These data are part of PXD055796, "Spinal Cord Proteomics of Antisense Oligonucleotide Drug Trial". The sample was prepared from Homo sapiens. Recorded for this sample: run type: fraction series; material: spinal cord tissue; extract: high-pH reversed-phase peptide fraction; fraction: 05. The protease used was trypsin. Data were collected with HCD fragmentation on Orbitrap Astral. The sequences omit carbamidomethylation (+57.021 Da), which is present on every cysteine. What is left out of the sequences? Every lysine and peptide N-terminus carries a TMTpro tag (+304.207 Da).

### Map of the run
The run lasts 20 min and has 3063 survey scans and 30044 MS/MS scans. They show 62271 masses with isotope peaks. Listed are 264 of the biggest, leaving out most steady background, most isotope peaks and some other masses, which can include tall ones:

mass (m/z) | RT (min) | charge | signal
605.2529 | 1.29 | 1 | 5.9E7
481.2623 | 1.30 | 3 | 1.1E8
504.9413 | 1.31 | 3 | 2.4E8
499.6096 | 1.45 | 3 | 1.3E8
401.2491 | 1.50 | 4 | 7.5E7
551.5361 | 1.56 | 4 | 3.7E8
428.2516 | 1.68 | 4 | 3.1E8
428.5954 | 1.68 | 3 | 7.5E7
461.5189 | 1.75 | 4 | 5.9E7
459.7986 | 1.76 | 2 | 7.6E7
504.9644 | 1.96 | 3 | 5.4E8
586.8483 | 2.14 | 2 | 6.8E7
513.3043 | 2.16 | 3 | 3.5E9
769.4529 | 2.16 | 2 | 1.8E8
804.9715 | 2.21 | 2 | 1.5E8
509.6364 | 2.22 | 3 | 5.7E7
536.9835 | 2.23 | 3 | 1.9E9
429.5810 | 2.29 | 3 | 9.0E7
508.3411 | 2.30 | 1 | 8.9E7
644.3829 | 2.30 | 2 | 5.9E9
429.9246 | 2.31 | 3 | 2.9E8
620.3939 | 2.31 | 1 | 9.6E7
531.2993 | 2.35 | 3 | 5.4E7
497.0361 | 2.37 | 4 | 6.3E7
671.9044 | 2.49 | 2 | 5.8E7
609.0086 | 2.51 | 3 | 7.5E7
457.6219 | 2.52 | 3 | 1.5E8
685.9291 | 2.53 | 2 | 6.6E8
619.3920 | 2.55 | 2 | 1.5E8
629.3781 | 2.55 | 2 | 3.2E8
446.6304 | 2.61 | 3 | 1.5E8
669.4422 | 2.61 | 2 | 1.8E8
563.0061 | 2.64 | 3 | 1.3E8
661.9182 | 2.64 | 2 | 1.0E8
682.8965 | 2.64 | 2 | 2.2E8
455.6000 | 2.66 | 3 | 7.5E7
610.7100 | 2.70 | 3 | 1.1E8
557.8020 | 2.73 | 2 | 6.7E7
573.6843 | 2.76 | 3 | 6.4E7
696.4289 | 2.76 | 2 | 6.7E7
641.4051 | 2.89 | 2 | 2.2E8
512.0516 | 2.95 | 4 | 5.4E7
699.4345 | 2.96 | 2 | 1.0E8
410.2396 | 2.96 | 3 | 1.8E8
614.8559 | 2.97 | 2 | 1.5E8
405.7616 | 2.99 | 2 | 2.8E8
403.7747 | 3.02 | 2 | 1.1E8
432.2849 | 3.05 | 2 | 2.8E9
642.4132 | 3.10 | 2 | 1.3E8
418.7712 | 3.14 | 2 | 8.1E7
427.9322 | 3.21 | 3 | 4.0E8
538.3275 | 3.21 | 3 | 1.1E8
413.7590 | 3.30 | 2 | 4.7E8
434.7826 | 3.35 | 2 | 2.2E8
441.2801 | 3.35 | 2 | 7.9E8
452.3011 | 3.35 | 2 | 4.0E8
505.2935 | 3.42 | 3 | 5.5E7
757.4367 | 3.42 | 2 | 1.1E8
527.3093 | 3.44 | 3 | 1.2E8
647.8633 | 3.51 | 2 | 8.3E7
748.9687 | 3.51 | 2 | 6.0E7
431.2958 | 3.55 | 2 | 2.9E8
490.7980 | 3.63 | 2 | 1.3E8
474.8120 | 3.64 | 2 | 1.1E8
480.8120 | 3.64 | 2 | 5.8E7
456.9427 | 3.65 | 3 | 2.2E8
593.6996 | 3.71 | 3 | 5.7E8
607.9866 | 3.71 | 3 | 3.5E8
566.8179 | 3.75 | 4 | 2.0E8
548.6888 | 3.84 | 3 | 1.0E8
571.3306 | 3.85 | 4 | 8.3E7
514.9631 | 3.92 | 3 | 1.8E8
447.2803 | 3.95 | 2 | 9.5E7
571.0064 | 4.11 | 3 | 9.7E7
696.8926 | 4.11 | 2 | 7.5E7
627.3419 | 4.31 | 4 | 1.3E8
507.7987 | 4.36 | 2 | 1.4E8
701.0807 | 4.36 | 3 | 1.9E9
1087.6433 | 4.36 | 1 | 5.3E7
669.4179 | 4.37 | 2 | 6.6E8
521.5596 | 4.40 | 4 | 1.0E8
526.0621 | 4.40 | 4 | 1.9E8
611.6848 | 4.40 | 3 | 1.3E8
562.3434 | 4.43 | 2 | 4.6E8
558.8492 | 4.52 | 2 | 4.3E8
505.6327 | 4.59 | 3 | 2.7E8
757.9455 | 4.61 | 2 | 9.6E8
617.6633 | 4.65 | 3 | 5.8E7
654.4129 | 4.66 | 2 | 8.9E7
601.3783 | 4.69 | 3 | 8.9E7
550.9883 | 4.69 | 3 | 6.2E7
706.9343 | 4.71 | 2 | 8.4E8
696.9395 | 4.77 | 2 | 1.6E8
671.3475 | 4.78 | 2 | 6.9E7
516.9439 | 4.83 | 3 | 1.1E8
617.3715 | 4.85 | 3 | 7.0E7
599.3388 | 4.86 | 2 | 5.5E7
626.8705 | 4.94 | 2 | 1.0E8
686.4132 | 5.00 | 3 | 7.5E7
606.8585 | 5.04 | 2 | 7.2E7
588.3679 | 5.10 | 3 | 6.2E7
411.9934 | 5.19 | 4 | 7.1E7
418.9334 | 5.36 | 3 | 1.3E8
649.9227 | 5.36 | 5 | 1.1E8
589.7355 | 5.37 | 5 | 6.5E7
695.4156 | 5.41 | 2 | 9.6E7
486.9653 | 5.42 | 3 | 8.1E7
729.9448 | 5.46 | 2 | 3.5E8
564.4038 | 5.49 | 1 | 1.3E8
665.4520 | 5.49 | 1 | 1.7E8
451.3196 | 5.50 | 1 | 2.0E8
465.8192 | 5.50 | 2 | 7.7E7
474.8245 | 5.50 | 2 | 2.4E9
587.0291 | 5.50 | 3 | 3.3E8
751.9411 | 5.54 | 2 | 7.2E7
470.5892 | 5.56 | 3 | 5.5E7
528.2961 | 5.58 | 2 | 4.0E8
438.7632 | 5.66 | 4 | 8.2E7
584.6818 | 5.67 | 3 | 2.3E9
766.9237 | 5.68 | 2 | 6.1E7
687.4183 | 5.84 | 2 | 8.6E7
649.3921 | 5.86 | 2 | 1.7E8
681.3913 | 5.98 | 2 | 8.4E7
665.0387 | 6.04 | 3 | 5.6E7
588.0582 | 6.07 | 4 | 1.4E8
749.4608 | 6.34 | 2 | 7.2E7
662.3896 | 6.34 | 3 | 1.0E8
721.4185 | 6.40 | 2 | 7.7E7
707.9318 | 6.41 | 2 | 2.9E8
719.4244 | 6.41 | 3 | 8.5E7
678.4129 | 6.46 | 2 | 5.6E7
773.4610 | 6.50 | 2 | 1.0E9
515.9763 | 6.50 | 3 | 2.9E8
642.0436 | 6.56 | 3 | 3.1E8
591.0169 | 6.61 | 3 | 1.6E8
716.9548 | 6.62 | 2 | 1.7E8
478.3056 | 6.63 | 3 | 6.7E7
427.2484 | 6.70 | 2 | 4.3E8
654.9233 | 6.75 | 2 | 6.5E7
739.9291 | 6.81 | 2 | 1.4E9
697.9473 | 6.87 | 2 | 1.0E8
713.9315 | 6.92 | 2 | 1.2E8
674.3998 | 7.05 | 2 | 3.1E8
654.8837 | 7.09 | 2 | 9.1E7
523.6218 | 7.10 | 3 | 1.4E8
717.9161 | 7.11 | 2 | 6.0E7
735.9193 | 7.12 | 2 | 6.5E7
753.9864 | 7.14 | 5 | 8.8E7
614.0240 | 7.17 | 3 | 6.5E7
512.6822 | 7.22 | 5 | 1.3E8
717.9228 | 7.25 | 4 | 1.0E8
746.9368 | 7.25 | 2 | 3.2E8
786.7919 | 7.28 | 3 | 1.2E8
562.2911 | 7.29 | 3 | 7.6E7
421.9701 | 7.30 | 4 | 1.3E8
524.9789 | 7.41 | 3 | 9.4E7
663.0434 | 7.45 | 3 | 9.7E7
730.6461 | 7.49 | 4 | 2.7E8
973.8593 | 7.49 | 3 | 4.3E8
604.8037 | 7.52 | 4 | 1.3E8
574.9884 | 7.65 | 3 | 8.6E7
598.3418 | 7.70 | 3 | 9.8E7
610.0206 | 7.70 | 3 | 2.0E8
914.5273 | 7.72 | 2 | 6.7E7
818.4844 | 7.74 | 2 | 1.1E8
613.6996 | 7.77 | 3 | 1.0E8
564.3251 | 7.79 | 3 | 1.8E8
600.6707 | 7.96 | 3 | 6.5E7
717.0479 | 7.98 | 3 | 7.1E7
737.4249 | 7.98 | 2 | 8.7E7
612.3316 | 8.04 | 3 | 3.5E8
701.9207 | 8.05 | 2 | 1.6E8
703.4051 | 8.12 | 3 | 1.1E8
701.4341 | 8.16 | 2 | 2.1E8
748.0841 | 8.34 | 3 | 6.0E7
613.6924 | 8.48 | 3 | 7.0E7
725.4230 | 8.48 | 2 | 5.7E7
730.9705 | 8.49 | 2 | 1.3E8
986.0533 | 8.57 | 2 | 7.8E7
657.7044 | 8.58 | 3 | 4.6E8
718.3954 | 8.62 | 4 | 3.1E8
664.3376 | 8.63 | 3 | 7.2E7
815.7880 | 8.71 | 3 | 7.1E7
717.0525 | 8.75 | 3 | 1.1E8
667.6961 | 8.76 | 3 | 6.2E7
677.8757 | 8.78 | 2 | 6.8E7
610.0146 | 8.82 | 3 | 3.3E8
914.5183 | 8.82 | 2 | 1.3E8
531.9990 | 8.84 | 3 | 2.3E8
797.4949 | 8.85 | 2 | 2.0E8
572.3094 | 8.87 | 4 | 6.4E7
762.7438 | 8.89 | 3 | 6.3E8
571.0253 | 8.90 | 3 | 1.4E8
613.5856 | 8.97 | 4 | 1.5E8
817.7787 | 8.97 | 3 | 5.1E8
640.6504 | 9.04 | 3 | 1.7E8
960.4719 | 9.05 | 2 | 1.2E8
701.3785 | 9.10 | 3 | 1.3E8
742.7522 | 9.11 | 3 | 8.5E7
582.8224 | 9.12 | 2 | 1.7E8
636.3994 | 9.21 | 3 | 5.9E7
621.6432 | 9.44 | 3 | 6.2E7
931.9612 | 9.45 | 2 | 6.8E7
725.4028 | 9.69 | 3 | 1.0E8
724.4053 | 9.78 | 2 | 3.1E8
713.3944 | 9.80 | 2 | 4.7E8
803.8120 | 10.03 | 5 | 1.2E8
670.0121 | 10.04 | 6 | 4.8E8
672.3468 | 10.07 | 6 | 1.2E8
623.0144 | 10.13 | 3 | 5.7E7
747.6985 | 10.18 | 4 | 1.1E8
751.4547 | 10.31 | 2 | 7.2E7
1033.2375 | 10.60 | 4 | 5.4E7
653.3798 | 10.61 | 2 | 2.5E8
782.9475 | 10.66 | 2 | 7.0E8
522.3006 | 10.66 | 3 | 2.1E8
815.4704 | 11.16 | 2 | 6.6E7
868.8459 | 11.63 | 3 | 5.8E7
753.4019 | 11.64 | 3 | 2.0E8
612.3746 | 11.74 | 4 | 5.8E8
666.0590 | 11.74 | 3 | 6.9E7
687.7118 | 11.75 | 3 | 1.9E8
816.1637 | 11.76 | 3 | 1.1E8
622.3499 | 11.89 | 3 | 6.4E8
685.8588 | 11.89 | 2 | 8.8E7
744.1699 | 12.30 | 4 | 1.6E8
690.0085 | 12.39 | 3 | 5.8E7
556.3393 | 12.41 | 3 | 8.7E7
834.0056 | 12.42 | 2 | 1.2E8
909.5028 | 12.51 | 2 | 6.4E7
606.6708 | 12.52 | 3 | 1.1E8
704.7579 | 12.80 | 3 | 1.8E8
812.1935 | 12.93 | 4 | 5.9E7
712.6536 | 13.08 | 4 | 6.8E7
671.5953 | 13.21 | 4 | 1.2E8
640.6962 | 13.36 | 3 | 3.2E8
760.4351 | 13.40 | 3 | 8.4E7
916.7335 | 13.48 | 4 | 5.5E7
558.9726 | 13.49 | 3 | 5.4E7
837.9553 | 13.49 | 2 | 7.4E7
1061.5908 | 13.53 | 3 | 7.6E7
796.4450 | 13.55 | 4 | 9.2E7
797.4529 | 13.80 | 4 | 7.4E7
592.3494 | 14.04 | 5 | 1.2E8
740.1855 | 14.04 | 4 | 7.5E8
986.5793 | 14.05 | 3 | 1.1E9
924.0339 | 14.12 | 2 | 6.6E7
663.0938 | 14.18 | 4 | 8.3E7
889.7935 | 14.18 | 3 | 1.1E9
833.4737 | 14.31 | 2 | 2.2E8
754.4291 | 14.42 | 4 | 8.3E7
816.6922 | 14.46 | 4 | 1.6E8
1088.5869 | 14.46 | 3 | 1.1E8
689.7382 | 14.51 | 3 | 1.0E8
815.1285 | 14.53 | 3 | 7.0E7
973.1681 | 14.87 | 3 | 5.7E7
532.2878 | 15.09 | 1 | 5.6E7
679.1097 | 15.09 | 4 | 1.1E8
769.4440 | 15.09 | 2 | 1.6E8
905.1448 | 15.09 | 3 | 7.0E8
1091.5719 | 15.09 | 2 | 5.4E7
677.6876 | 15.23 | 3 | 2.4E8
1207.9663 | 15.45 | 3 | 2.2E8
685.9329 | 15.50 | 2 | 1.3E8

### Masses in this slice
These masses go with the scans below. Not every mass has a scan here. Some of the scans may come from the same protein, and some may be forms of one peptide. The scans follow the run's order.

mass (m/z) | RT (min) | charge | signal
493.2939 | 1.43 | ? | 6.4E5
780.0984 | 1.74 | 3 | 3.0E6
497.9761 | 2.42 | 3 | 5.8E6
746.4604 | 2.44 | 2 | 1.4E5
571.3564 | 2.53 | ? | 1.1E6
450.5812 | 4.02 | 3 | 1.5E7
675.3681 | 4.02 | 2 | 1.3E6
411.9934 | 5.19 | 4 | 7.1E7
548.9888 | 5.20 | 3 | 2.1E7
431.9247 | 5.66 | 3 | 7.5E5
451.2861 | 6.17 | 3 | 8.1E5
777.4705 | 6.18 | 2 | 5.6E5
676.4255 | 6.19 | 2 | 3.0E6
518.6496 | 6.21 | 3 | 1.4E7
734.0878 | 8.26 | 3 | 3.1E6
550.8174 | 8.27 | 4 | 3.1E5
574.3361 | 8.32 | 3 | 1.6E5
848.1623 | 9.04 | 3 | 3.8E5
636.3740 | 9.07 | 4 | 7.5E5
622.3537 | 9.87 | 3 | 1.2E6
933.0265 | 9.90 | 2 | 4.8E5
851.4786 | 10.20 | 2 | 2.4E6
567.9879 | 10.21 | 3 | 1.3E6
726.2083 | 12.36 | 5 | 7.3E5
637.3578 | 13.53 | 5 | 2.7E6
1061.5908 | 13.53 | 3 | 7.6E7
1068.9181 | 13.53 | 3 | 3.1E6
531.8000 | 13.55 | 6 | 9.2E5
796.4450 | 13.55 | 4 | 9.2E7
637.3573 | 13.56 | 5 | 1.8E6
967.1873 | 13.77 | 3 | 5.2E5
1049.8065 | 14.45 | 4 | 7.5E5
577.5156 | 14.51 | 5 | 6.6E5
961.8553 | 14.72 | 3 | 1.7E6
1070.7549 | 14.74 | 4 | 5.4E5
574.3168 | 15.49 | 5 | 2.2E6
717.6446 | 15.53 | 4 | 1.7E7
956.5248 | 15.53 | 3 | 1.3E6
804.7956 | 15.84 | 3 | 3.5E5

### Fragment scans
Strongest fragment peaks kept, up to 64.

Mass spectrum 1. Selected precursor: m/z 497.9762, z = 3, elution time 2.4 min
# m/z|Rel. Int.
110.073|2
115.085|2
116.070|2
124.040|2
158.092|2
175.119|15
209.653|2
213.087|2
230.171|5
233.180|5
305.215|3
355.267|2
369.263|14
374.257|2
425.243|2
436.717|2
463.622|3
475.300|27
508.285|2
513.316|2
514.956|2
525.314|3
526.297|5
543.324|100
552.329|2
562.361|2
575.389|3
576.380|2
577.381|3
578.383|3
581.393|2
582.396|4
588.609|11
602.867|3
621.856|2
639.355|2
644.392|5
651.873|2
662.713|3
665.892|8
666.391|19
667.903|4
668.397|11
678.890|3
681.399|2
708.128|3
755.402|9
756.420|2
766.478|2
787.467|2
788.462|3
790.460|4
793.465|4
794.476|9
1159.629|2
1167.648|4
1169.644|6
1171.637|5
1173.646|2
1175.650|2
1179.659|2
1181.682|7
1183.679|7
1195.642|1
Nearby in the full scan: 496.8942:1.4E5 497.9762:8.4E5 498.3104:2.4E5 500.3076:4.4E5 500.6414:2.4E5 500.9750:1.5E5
Identified fragments: 543.324: y5, 475.300: b3 2+, 175.119: y1, 369.263: b1 2+, 755.402: y7, 526.297: y5-NH3, 602.867: b6 2+, 525.314: y5-H2O, 305.215: tag ion, 213.087: internal-PD, 158.092: y1-NH3
ID: KPDPASLR 0.85 or anything else 0.15
Protein: Anamorsin (CIAPIN1, Q6FI81)

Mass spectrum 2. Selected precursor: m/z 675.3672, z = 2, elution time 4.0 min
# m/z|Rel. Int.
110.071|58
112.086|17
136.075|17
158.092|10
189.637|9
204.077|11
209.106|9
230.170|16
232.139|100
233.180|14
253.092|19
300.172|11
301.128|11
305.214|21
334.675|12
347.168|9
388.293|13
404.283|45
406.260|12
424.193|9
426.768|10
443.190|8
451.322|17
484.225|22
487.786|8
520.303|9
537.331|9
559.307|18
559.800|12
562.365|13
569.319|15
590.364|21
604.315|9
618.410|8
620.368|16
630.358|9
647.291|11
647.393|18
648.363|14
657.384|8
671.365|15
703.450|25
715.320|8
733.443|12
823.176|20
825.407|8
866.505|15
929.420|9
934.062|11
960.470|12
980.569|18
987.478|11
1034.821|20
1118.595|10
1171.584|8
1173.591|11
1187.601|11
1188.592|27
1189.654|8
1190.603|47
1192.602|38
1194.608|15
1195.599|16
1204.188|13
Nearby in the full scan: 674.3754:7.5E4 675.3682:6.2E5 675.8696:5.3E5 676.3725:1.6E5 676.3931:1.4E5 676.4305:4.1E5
Identified fragments: 232.139: y2, 110.071: imm(H), 404.283: b1, 703.450: b3, 484.225: y4, 590.364: b2, 305.214: tag ion, 112.086: imm(R-NH3), 136.075: imm(Y), 866.505: b4, 562.365: a2, 559.800: b6 2+, 647.291: y5, 1118.595: b6, 158.092: y1-NH3, 929.420: y7-NH3, 347.168: y3
ID: VWLYHDGR 0.99
Protein: Carnitine O-palmitoyltransferase 1, liver isoform (CPT1A, P50416)

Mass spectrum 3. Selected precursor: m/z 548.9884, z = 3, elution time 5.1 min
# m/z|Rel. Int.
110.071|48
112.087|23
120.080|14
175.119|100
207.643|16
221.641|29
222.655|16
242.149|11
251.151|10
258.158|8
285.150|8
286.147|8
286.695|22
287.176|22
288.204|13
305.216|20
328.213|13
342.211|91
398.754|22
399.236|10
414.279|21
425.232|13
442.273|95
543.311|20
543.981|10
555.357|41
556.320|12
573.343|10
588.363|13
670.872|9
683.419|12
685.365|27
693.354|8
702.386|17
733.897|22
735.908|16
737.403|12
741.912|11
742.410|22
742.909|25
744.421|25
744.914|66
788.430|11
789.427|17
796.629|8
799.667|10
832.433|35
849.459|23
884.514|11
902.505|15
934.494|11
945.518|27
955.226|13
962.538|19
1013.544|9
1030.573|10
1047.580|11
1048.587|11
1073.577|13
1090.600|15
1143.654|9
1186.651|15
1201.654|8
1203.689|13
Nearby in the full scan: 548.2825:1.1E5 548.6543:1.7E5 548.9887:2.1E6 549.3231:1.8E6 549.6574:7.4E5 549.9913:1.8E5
Identified fragments: 175.119: y1, 442.273: b1, 342.211: b3 2+, 110.071: imm(H), 555.357: b2, 832.433: y6-NH3, 221.641: b1 2+, 945.518: y7-NH3, 685.365: y5-NH3, 849.459: y6, 112.087: imm(R-NH3), 287.176: y4 2+, 398.754: b4 2+, 414.279: a1, 305.216: tag ion, 543.311: parent-NH3 3+, 962.538: y7, 702.386: y5, 222.655: y3 2+, 1186.651: y9-NH3, 1090.600: y8, 120.080: imm(F), 1203.689: y9, 425.232: y6 2+, 1073.577: y8-NH3, 683.419: b3, 556.320: y4-NH3, 242.149: internal-LQ, 573.343: y4, 399.236: internal-ELR, 1201.654: b7
ID: HLQLFEELRR 0.99
Protein: Pyruvate kinase PKM (PKM, P14618)

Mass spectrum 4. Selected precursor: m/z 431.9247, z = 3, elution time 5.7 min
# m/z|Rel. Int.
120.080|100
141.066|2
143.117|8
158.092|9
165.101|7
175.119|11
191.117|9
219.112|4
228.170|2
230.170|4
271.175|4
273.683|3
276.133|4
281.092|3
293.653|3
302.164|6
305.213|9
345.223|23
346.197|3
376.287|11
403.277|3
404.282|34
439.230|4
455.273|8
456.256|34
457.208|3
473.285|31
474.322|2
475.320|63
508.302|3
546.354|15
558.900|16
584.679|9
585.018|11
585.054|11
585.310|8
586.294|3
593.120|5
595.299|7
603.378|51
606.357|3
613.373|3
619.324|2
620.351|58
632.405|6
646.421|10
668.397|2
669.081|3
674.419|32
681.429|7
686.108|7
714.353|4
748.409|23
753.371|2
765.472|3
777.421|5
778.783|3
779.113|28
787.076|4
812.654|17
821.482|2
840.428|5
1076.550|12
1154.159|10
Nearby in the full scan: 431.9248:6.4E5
Identified fragments: 120.080: imm(F), 475.320: b2, 620.351: y5, 603.378: b4, 456.256: y4-NH3, 404.282: b1, 674.419: b5, 473.285: y4, 345.223: y3, 748.409: y7, 546.354: b3, 376.287: a1, 175.119: y1, 646.421: a5, 305.213: tag ion, 191.117: internal-AF-CO, 158.092: y1-NH3, 455.273: y4-H2O, 302.164: y5-NH3 2+, 219.112: internal-AF, 276.133: internal-FQ, 271.175: y2-NH3, 346.197: y6 2+, 821.482: b6
ID: VAAGAFQGLR 0.99
Protein: Leucine-rich alpha-2-glycoprotein (LRG1, P02750)

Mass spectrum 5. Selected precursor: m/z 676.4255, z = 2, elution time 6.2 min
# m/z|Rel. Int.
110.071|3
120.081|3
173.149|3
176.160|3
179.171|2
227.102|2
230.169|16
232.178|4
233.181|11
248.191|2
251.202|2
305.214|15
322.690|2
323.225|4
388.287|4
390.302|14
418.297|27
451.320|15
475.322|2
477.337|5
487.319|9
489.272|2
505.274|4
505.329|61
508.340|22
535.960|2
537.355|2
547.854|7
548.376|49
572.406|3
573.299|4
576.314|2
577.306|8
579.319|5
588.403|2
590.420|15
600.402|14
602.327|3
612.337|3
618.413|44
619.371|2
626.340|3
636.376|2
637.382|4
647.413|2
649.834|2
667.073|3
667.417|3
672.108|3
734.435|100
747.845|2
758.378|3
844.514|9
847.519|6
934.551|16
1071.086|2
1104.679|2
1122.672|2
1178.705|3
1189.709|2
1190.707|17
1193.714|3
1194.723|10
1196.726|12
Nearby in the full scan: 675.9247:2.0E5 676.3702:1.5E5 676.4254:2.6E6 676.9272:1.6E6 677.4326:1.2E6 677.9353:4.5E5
Identified fragments: 734.435: y4, 505.329: b2, 618.413: b3, 418.297: b1, 508.340: y2, 934.551: y6, 590.420: a3, 451.320: y1, 305.214: tag ion, 390.302: a1, 600.402: b3-H2O, 844.514: b5, 487.319: b2-H2O, 847.519: y5, 477.337: a2, 637.382: y3, 667.417: parent-H2O 2+, 619.371: y3-H2O, 227.102: internal-PE
ID: LSIPEGK 0.99
Protein: Tyrosine-protein kinase SYK (SYK, P43405)

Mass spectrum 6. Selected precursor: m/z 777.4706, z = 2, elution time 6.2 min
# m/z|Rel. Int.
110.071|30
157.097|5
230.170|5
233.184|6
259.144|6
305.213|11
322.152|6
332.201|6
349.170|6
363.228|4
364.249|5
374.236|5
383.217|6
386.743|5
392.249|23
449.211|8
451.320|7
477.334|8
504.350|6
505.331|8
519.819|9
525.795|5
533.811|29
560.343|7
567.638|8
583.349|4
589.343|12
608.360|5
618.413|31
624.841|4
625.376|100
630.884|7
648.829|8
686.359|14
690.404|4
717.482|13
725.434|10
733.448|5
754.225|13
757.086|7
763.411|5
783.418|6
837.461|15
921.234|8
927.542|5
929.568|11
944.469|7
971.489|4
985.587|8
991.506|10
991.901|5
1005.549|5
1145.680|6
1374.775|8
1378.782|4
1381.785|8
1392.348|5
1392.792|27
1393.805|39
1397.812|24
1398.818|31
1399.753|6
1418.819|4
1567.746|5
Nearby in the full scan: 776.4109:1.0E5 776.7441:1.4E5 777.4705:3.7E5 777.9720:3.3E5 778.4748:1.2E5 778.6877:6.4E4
Identified fragments: 625.376: y5, 618.413: b3, 110.071: imm(H), 533.811: b7 2+, 392.249: b1, 837.461: y7, 717.482: b4, 305.213: tag ion, 929.568: b6, 449.211: internal-VPDH, 505.331: b2, 477.334: a2, 630.884: b9-H2O 2+, 259.144: y2-NH3, 1145.680: y10-NH3, 608.360: y5-NH3, 364.249: a1, 583.349: b8 2+, 690.404: b10 2+
ID: SLLVPDHVITR 0.99
Protein: Adenylate kinase 4, mitochondrial (AK4, P27144)

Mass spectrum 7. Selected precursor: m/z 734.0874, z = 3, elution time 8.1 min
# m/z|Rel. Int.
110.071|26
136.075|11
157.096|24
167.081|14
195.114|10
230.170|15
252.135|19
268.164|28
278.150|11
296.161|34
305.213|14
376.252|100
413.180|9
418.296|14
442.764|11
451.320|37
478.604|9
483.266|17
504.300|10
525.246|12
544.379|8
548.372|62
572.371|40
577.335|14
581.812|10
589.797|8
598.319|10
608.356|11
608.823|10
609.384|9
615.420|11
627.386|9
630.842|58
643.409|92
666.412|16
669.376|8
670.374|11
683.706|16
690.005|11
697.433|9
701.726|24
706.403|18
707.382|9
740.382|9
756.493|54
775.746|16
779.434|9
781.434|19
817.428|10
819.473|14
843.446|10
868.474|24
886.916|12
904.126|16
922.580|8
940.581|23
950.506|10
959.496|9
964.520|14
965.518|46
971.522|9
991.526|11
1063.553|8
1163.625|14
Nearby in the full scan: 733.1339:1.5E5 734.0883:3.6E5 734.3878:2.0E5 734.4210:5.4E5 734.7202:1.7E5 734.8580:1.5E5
Identified fragments: 376.252: b1, 643.409: b4, 630.842: y10 2+, 756.493: b5, 965.518: y7, 572.371: b3, 451.320: y1, 296.161: internal-PPT, 268.164: internal-PVA, 868.474: y6, 940.581: b7, 781.434: y5, 483.266: y7 2+, 666.412: y4, 1163.625: y9, 305.213: tag ion, 278.150: internal-PPT-H2O, 615.420: a4, 195.114: internal-PP, 609.384: y3, 779.434: y13 2+, 922.580: b7-H2O, 544.379: a3
ID: APVALPSPPTPSDGGTK 0.99
Protein: 1-phosphatidylinositol 4,5-bisphosphate phosphodiesterase delta-3 (PLCD3, Q8N3E9)

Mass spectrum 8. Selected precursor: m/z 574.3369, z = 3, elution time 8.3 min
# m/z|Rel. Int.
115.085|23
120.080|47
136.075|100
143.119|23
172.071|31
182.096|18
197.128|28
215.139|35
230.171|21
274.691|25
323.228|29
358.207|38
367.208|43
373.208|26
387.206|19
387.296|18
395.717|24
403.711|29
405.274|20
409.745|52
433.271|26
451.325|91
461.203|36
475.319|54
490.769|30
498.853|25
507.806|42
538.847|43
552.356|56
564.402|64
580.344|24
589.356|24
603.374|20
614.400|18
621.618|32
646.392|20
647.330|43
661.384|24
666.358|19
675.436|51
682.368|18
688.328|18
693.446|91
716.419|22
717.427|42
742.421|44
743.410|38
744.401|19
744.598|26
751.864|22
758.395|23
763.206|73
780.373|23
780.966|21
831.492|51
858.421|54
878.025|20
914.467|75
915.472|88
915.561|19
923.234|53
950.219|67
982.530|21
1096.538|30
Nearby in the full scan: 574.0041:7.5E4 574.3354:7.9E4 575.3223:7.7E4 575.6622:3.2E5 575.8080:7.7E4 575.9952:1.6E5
Identified fragments: 136.075: imm(Y), 451.325: y1, 693.446: y3, 915.472: b5 iso1, 914.467: b5, 564.402: y2, 675.436: y3-H2O, 120.080: imm(F), 743.410: b3, 433.271: b1, 580.344: b2, 405.274: a1
ID: QFYNGIEIK selected as M+1 0.99
Protein: Protein argonaute-1 (AGO1, Q9UL18)

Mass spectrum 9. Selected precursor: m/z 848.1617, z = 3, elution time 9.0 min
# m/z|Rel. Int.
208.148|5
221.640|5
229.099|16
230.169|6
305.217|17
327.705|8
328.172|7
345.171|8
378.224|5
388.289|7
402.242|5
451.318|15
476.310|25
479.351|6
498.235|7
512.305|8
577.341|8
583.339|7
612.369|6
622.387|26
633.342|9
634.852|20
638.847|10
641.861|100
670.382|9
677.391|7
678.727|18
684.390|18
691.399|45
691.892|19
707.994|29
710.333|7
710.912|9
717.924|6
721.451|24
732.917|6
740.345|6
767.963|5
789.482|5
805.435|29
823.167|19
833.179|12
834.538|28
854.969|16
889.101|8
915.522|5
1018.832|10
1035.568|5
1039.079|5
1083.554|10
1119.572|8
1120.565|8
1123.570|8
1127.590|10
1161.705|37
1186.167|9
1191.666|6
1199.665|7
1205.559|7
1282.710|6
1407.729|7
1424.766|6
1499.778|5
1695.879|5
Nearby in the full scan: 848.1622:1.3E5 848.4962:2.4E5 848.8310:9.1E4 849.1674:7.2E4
Identified fragments: 641.861: b6 2+, 691.399: b7 2+, 1161.705: y8, 805.435: b9 2+, 834.538: y5, 622.387: y3, 476.310: b3 2+, 721.451: y4, 305.217: tag ion, 229.099: internal-PM, 854.969: b10 2+, 451.318: y1, 633.342: b6-NH3 2+, 1282.710: b6
ID: VKDSEDVPMVLVGNK 0.99
Protein: GTPase KRas (KRAS, P01116)

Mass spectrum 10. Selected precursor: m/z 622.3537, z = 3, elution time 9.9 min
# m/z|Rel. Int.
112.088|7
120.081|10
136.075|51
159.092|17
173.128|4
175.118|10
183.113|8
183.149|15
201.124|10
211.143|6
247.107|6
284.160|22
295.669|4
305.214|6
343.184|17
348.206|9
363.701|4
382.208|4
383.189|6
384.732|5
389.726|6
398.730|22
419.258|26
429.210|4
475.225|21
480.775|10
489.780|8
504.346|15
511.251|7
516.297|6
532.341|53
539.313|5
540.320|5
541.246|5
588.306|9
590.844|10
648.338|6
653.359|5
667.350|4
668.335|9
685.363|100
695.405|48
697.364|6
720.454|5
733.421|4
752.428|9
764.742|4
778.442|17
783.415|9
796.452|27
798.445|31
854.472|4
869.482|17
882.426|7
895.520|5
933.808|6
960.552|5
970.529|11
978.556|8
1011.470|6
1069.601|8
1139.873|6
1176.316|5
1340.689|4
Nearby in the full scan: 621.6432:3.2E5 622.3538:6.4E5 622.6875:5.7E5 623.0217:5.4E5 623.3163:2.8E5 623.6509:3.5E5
Identified fragments: 685.363: y6, 532.341: b2, 136.075: imm(Y), 695.405: b3, 798.445: y7, 796.452: b4, 419.258: b1, 475.225: y4, 778.442: b4-H2O, 343.184: y6 2+, 869.482: y8, 183.149: internal-LP-CO, 504.346: a2, 970.529: y9, 175.118: y1, 201.124: internal-TV, 668.335: y6-NH3, 588.306: y5, 978.556: b6-H2O, 183.113: internal-TV-H2O, 1069.601: y10, 112.088: imm(R-NH3), 511.251: internal-PIGNE, 305.214: tag ion, 211.143: internal-LP, 895.520: b5, 173.128: internal-TV-CO, 382.208: internal-PIGN, 667.350: y12 2+
ID: NIYTVTALPIGNER 0.99
Protein: Protein argonaute-1 (AGO1, Q9UL18)

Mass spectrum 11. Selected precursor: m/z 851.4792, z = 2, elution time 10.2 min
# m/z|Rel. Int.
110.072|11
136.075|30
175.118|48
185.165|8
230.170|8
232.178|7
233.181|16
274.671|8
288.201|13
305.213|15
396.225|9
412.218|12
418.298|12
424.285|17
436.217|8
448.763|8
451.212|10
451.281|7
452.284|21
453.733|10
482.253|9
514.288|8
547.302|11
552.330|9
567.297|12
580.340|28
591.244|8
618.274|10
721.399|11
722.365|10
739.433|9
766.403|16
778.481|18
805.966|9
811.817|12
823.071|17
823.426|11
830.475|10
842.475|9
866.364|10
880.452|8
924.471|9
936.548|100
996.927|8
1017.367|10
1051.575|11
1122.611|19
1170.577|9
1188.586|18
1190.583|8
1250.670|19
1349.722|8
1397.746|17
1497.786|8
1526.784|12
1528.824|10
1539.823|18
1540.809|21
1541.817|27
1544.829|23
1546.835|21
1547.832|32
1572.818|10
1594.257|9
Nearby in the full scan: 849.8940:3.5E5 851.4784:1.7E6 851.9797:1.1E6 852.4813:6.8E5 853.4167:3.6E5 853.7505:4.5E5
Identified fragments: 936.548: y8, 175.118: y1, 136.075: imm(Y), 580.340: b2, 452.284: b1, 1122.611: y10, 1250.670: y11, 1188.586: b8, 778.481: y6, 424.285: a1, 766.403: b4, 305.213: tag ion, 288.201: y2, 823.426: b5, 1051.575: y9, 924.471: b6, 1170.577: b8-H2O, 842.475: parent-H2O 2+
ID: FQADGTYTLIIR 0.99
Protein: 26S proteasome non-ATPase regulatory subunit 3 (PSMD3, O43242)

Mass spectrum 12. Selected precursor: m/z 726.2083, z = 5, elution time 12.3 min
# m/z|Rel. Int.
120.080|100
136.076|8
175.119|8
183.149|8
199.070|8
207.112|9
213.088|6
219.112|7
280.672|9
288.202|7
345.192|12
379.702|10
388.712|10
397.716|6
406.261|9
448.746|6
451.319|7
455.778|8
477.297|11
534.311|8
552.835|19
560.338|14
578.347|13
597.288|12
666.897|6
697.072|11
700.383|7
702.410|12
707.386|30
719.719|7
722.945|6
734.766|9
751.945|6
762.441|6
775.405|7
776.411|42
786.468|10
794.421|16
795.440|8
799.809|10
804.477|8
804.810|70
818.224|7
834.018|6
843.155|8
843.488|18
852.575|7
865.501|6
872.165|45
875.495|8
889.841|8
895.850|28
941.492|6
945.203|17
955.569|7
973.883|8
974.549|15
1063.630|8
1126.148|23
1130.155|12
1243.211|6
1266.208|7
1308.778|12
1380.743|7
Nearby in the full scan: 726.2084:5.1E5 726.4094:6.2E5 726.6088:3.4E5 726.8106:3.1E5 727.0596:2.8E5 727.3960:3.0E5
Identified fragments: 120.080: imm(F), 804.810: y19 3+, 872.165: y21 3+, 776.411: b5-H2O, 707.386: b4, 895.850: y22 3+, 552.835: y7 2+, 843.488: y20 3+ iso1, 794.421: b5, 560.338: b3-H2O, 578.347: b3, 702.410: y10 2+, 697.072: y16 3+, 477.297: b2, 734.766: y17 3+, 406.261: b1, 973.883: y24 3+, 843.155: y20 3+, 175.119: y1, 136.076: imm(Y), 219.112: internal-FA, 288.202: y2, 941.492: b6, 666.897: y9 2+, 213.088: internal-DP, 751.945: y11 2+
ID: TATESFASDPILYRPVAVALDTKGPEIR selected as M+1 0.99
Protein: Pyruvate kinase PKM (PKM, P14618)

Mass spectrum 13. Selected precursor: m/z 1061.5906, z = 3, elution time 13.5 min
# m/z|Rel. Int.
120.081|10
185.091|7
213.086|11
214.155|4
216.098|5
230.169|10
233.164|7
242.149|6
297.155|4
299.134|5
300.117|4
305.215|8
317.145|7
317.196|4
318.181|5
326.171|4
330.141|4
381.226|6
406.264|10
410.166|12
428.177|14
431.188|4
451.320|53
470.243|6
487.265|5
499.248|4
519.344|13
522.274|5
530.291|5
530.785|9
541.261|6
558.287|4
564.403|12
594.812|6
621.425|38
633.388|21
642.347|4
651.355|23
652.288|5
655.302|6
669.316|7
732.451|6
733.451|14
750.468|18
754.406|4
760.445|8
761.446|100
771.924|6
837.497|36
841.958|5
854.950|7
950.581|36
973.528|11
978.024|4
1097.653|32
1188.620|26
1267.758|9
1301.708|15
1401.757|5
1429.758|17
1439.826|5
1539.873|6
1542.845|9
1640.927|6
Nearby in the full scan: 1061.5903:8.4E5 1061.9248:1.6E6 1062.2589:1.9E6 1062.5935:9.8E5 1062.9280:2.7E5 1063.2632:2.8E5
Identified fragments: 761.446: b4, 451.320: y1, 621.425: y3, 950.581: y6, 837.497: y5, 1097.653: y7, 1188.620: b8, 633.388: b3, 750.468: y4, 1429.758: b10, 1301.708: b9, 733.451: y4-NH3, 428.177: internal-QPDS, 519.344: b2, 564.403: y2, 973.528: b6, 213.086: internal-PD, 120.081: imm(F), 406.264: b1, 1542.845: b11, 1267.758: y9, 305.215: tag ion, 185.091: internal-PD-CO, 669.316: internal-PDSQLQ, 541.261: internal-PDSQL, 242.149: internal-QL, 732.451: y4-H2O, 1539.873: y12, 1640.927: y13, 1401.757: a10, 318.181: internal-GLF, 216.098: internal-SQ, 330.141: internal-TGNG, 300.117: internal-PDS, 214.155: internal-QL-CO
ID: TLNQPDSQLQLTTGNGLFLSEGLK 0.99
Protein: Alpha-1-antitrypsin (SERPINA1, P01009)

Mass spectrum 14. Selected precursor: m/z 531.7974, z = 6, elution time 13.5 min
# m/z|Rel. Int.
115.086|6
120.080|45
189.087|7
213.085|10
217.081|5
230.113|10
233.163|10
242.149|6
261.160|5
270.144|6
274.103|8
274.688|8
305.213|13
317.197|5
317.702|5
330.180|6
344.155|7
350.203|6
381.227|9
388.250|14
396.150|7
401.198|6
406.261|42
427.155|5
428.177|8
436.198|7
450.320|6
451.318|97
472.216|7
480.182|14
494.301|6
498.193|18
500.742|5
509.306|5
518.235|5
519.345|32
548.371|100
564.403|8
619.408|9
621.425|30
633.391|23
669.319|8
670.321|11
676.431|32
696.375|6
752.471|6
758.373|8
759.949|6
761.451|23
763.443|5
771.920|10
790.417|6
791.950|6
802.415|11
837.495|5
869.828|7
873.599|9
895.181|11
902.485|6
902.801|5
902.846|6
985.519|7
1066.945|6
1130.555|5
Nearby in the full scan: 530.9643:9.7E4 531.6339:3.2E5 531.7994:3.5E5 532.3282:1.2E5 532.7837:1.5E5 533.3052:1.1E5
Identified fragments: 451.318: y1, 120.080: imm(F), 406.261: b1, 519.345: b2, 621.425: y3, 633.391: b3, 761.451: b4, 305.213: tag ion, 670.321: internal-PDSQLQ iso1, 274.103: internal-TGN[Deamidated], 564.403: y2, 669.319: internal-PDSQLQ, 428.177: internal-QPDS, 837.495: y5
ID: TLNQPDSQLQLTTGN[Deamidated]GLFLSEGLK selected as M+2 0.85 or anything else 0.15
Protein: Alpha-1-antitrypsin (SERPINA1, P01009)

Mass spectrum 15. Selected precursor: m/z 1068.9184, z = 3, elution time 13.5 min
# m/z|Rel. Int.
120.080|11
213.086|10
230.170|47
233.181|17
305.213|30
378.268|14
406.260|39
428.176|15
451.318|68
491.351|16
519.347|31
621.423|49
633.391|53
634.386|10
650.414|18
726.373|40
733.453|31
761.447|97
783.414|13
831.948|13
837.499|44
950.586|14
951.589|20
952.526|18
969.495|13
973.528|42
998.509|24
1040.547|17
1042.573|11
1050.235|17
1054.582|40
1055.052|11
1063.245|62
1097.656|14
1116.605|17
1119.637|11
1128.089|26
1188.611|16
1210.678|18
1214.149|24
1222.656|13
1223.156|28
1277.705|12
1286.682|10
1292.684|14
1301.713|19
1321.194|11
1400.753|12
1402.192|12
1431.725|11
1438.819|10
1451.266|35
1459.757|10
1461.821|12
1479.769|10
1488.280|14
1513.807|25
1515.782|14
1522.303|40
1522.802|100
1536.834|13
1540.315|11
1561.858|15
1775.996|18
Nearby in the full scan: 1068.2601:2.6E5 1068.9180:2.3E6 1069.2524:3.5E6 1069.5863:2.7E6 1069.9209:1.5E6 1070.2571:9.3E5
Identified fragments: -
ID: no confident match

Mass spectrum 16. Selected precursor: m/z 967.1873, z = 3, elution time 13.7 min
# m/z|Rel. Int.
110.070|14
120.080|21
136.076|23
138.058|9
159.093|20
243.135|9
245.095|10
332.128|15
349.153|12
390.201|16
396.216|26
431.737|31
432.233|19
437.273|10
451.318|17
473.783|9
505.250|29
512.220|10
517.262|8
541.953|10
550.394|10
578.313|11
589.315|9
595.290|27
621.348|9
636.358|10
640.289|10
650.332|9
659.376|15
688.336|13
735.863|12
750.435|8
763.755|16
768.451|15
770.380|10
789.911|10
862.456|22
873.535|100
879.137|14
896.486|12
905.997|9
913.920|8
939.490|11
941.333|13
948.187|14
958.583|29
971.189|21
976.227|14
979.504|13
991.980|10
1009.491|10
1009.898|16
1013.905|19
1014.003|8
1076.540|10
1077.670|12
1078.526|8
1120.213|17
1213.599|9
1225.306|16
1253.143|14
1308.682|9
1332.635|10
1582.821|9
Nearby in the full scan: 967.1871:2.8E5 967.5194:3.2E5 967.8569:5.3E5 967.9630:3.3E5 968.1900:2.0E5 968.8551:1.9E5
Identified fragments: 873.535: y5, 862.456: b7, 120.080: imm(F), 451.318: y1, 390.201: internal-FLE, 332.128: internal-PM[Oxidation]S, 659.376: y9 2+, 1009.491: b8, 437.273: y5 2+, 550.394: y2, 1582.821: b13
ID: GTEAAGAM[Oxidation]FLEAIPM[Oxidation]SIPPEVK 0.90
Protein: Alpha-1-antitrypsin (SERPINA1, P01009)

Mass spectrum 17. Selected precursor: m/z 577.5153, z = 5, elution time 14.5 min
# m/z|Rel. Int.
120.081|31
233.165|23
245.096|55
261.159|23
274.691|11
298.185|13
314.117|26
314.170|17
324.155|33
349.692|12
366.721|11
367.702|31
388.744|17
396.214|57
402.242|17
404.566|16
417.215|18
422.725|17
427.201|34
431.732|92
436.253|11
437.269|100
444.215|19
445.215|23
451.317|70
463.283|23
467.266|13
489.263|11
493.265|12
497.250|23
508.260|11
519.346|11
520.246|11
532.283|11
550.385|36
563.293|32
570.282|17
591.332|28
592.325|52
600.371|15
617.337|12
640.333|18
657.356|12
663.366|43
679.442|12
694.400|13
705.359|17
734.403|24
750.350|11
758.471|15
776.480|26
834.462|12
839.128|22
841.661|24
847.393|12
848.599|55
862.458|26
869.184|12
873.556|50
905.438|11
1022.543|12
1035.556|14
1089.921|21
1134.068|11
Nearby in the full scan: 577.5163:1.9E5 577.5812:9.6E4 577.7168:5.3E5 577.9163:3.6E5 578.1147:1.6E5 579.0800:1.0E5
Relative to scan 16, the neutral mass is about 16.00 Da lighter. The peaks in common include scan 16's b7, y1, y2 and y5 2+.
Identified fragments: 437.269: y5 2+, 451.317: y1, 592.325: b3, 663.366: b4, 550.385: y2, 324.155: internal-PPE, 120.081: imm(F), 862.458: b7, 776.480: y4, 734.403: b5, 463.283: b2, 388.744: y4 2+, 314.170: internal-LEA, 758.471: y4-H2O, 834.462: a7, 679.442: y3
ID: GTEAAGAMFLEAIPM[Oxidation]SIPPEVK 0.65 or GTEAAGAM[Oxidation]FLEAIPMSIPPEVK 0.25
The site of the modification is ambiguous.
Protein: Alpha-1-antitrypsin (SERPINA1, P01009)

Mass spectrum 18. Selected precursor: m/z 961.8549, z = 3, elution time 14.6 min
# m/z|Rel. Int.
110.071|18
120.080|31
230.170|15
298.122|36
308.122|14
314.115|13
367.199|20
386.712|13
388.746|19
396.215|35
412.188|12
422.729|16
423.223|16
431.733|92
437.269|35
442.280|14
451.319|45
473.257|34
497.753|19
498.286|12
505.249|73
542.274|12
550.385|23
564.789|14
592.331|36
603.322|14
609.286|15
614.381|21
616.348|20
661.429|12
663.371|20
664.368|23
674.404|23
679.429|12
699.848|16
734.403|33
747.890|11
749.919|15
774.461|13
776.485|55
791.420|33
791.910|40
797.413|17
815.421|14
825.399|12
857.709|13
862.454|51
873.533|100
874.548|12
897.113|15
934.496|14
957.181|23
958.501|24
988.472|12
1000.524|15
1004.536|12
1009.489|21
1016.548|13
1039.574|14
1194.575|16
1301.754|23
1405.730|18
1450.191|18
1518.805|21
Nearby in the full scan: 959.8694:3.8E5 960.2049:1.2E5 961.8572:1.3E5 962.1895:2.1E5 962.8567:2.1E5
Compared with scan 16, the neutral mass is about 16.00 Da lighter. Shared peaks include that scan's b7, b8, y1, y2, y5 and y5 2+.
Identified fragments: 873.533: y5, 776.485: y4, 862.454: b7, 451.319: y1, 592.331: b3, 437.269: y5 2+, 791.420: b6, 734.403: b5, 120.080: imm(F), 550.385: y2, 1301.754: y9, 1518.805: b13-CH4SO, 1009.489: b8, 663.371: b4, 388.746: y4 2+, 1405.730: b12-CH4SO, 423.223: internal-PPEV, 679.429: y3, 661.429: y3-H2O
ID: GTEAAGAM[Oxidation]FLEAIPMSIPPEVK 0.99
Protein: Alpha-1-antitrypsin (SERPINA1, P01009)

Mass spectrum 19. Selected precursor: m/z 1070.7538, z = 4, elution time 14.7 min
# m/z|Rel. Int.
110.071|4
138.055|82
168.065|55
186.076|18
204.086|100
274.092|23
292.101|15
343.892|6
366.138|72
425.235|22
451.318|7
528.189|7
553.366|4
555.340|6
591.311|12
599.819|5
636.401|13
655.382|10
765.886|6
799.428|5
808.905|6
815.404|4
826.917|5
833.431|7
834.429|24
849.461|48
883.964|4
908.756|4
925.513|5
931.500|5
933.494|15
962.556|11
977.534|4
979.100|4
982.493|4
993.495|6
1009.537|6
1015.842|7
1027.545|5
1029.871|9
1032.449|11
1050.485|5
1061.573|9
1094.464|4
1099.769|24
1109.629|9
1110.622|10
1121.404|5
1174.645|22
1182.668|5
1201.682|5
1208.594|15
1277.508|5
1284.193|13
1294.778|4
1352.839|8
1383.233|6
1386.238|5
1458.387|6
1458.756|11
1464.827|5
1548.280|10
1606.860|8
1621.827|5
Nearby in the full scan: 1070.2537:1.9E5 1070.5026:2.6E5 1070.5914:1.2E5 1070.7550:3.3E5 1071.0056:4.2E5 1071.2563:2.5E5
Identified fragments: 204.086: HexNAc, 138.055: HexNAc fragment, 366.138: HexHexNAc, 168.065: HexNAc-2H2O, 849.461: y5, 274.092: NeuAc-H2O, 425.235: y5 2+, 186.076: HexNAc-H2O, 292.101: NeuAc, 1284.193: Y1 2+, 962.556: y6, 1109.629: y7, 451.318: y1, 528.189: Hex2HexNAc, 1182.668: Y0 2+, 553.366: a2, 977.534: b7-H2O, 883.964: y14-NH3 2+
ID: YLGN[Glycan:HexNAc4Hex5NeuAc1]ATAIFFLPDEGK selected as M+2 0.90
Protein: Alpha-1-antitrypsin (SERPINA1, P01009)

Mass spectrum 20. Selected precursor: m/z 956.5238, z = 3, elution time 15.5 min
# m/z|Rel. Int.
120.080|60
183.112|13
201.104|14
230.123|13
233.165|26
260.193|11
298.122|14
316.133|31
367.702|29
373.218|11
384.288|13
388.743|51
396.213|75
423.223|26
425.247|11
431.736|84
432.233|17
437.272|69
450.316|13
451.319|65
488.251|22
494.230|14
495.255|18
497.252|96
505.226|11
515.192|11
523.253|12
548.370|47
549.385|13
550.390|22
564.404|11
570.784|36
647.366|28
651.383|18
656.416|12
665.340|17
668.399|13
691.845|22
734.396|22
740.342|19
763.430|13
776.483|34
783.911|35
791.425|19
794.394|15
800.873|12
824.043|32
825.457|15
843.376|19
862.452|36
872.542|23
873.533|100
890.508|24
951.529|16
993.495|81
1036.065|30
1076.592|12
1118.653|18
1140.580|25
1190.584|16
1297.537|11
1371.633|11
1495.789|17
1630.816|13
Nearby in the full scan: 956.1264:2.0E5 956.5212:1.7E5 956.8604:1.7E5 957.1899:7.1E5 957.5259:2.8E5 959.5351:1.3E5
Relative to scan 18, this peptide measures about 15.99 Da lighter. Shared peaks include scan 18's b6, b7, y1, y2, y4, y4 2+, y5 and y5 2+. Moved by the same mass: that scan's b8 to 993.495.
Identified fragments: 873.533: y5, 993.495: b8, 437.272: y5 2+, 451.319: y1, 120.080: imm(F), 388.743: y4 2+, 862.452: b7, 776.483: y4, 316.133: internal-PMS, 423.223: internal-PPEV, 1140.580: b9, 550.390: y2, 734.396: b5, 791.425: b6, 651.383: y9 2+, 298.122: internal-PMS-H2O, 763.430: a6
ID: GTEAAGAMFLEAIPMSIPPEVK 0.90
Protein: Alpha-1-antitrypsin (SERPINA1, P01009)

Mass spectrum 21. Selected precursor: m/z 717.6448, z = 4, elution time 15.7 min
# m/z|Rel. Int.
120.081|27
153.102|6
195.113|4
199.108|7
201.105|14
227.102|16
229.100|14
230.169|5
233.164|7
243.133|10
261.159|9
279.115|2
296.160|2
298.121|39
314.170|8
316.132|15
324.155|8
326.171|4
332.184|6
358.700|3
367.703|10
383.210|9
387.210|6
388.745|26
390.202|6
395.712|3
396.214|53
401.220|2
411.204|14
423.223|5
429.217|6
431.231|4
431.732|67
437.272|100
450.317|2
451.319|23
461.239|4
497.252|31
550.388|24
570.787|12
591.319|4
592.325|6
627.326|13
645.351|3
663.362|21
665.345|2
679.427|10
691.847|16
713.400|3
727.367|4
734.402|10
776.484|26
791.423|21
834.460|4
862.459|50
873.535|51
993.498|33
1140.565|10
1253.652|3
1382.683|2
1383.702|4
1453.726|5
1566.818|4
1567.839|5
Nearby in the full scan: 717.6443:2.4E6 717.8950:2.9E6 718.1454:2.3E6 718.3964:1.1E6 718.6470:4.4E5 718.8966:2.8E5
The same neutral mass as scan 20, in a different charge state and at about the same time. The peaks in common include scan 20's b8, b9, y1, y2, y4, y4 2+, y5 and y5 2+.
Identified fragments: 437.272: y5 2+, 873.535: y5, 862.459: b7, 298.121: internal-PMS-H2O, 993.498: b8, 120.081: imm(F), 388.745: y4 2+, 776.484: y4, 550.388: y2, 451.319: y1, 791.423: b6, 663.362: b4, 227.102: internal-PE, 316.132: internal-PMS, 201.105: internal-PM-CO, 229.100: internal-PM, 734.402: b5, 679.427: y3, 243.133: internal-LE, 1140.565: b9, 261.159: internal-FL, 324.155: internal-PPE, 314.170: internal-LEA, 233.164: internal-FL-CO, 199.108: internal-PE-CO, 390.202: internal-FLE, 592.325: b3, 429.217: internal-IPMS, 423.223: internal-PPEV, 1453.726: b12, 1566.818: b13, 326.171: internal-PEV, 195.113: internal-PP, 461.239: internal-FLEA, 834.460: a7, 645.351: b4-H2O, 1253.652: b10, 1382.683: b11, 279.115: internal-MF, 296.160: internal-LEA-H2O
ID: GTEAAGAMFLEAIPMSIPPEVK 0.99
Protein: Alpha-1-antitrypsin (SERPINA1, P01009)

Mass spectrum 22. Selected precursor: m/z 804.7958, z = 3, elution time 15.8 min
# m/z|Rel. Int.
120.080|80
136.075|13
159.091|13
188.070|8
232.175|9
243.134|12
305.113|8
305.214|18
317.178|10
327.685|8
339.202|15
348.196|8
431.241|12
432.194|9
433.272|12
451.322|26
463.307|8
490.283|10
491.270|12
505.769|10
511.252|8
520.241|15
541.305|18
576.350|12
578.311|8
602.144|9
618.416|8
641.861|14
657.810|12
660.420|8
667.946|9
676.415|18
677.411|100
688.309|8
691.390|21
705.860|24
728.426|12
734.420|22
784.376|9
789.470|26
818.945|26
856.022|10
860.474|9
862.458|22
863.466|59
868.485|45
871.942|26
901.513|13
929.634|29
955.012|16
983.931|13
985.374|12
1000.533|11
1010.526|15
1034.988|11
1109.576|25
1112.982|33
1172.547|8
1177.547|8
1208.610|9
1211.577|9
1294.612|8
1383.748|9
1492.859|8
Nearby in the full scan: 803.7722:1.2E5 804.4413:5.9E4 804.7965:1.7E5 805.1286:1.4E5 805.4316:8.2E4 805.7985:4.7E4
Identified fragments: 677.411: b3, 120.080: imm(F), 863.466: b5, 868.485: y13 2+, 451.322: y1, 734.420: b4, 305.214: tag ion, 1010.526: b6
ID: CLVGEFVSDVLLVPEK 0.90
Protein: Amyloid beta precursor like protein 2 (APLP2, Q06481)

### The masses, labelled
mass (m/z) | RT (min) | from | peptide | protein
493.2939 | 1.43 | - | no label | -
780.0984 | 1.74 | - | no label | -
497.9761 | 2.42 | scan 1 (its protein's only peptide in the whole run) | KPDPASLR | CIAPIN1 (rests on one peptide)
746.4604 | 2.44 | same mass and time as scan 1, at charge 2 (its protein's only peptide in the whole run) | KPDPASLR | CIAPIN1 (rests on one peptide)
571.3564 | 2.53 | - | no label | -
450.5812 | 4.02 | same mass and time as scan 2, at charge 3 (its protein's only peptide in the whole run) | VWLYHDGR | CPT1A (rests on one peptide)
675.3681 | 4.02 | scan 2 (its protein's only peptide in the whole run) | VWLYHDGR | CPT1A (rests on one peptide)
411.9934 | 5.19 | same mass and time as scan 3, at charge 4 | HLQLFEELRR | PKM
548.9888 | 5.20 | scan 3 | HLQLFEELRR | PKM
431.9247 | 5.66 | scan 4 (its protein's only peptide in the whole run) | VAAGAFQGLR | LRG1 (rests on one peptide)
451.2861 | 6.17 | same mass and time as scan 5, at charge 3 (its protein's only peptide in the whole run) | LSIPEGK | SYK (rests on one peptide)
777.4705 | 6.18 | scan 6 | SLLVPDHVITR | AK4
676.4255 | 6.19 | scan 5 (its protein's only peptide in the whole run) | LSIPEGK | SYK (rests on one peptide)
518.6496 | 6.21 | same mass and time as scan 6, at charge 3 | SLLVPDHVITR | AK4
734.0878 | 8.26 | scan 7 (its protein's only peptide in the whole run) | APVALPSPPTPSDGGTK | PLCD3 (rests on one peptide)
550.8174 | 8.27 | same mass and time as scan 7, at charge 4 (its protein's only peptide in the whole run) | APVALPSPPTPSDGGTK | PLCD3 (rests on one peptide)
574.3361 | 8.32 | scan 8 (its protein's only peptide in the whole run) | QFYNGIEIK selected as M+1 | AGO1 (rests on one peptide)
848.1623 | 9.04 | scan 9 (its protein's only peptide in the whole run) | VKDSEDVPMVLVGNK | KRAS (rests on one peptide)
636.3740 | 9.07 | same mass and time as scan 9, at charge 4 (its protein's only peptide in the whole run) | VKDSEDVPMVLVGNK | KRAS (rests on one peptide)
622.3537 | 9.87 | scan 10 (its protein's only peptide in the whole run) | NIYTVTALPIGNER | AGO1 (rests on one peptide)
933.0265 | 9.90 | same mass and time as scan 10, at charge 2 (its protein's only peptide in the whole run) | NIYTVTALPIGNER | AGO1 (rests on one peptide)
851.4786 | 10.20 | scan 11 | FQADGTYTLIIR | PSMD3
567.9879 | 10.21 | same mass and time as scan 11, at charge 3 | FQADGTYTLIIR | PSMD3
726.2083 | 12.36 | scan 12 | TATESFASDPILYRPVAVALDTKGPEIR selected as M+1 | PKM
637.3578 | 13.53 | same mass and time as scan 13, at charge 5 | TLNQPDSQLQLTTGNGLFLSEGLK | SERPINA1
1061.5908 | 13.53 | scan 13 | TLNQPDSQLQLTTGNGLFLSEGLK | SERPINA1
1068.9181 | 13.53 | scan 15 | no label | -
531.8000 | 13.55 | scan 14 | TLNQPDSQLQLTTGN[Deamidated]GLFLSEGLK selected as M+2 | SERPINA1
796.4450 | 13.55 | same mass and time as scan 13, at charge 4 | TLNQPDSQLQLTTGNGLFLSEGLK | SERPINA1
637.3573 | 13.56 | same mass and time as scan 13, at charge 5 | TLNQPDSQLQLTTGNGLFLSEGLK | SERPINA1
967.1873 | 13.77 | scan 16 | GTEAAGAM[Oxidation]FLEAIPM[Oxidation]SIPPEVK | SERPINA1
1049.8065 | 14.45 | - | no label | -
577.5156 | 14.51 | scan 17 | GTEAAGAMFLEAIPM[Oxidation]SIPPEVK (site uncertain) | SERPINA1
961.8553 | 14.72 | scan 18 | GTEAAGAM[Oxidation]FLEAIPMSIPPEVK | SERPINA1
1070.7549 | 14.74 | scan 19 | YLGN[Glycan:HexNAc4Hex5NeuAc1]ATAIFFLPDEGK selected as M+2 | SERPINA1
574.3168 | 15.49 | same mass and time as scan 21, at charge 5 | GTEAAGAMFLEAIPMSIPPEVK | SERPINA1
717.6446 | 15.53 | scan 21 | GTEAAGAMFLEAIPMSIPPEVK | SERPINA1
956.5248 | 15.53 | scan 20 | GTEAAGAMFLEAIPMSIPPEVK | SERPINA1
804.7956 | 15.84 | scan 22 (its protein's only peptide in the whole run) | CLVGEFVSDVLLVPEK | APLP2 (rests on one peptide)

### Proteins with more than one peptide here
- Scans 3 and 12: 2 peptides of Pyruvate kinase PKM (PKM, P14618). These scans cover residues 93-120 and 391-400 of its 531 residues.
- Scans 8 and 10: 2 peptides of Protein argonaute-1 (AGO1, Q9UL18). These scans cover residues 97-110 and 439-447 of its 857 residues.
- Scans 13, 14, 16, 17, 18, 19, 20 and 21: 3 peptides of Alpha-1-antitrypsin (SERPINA1, P01009). These scans cover residues 126-149, 268-283 and 368-389 of its 418 residues.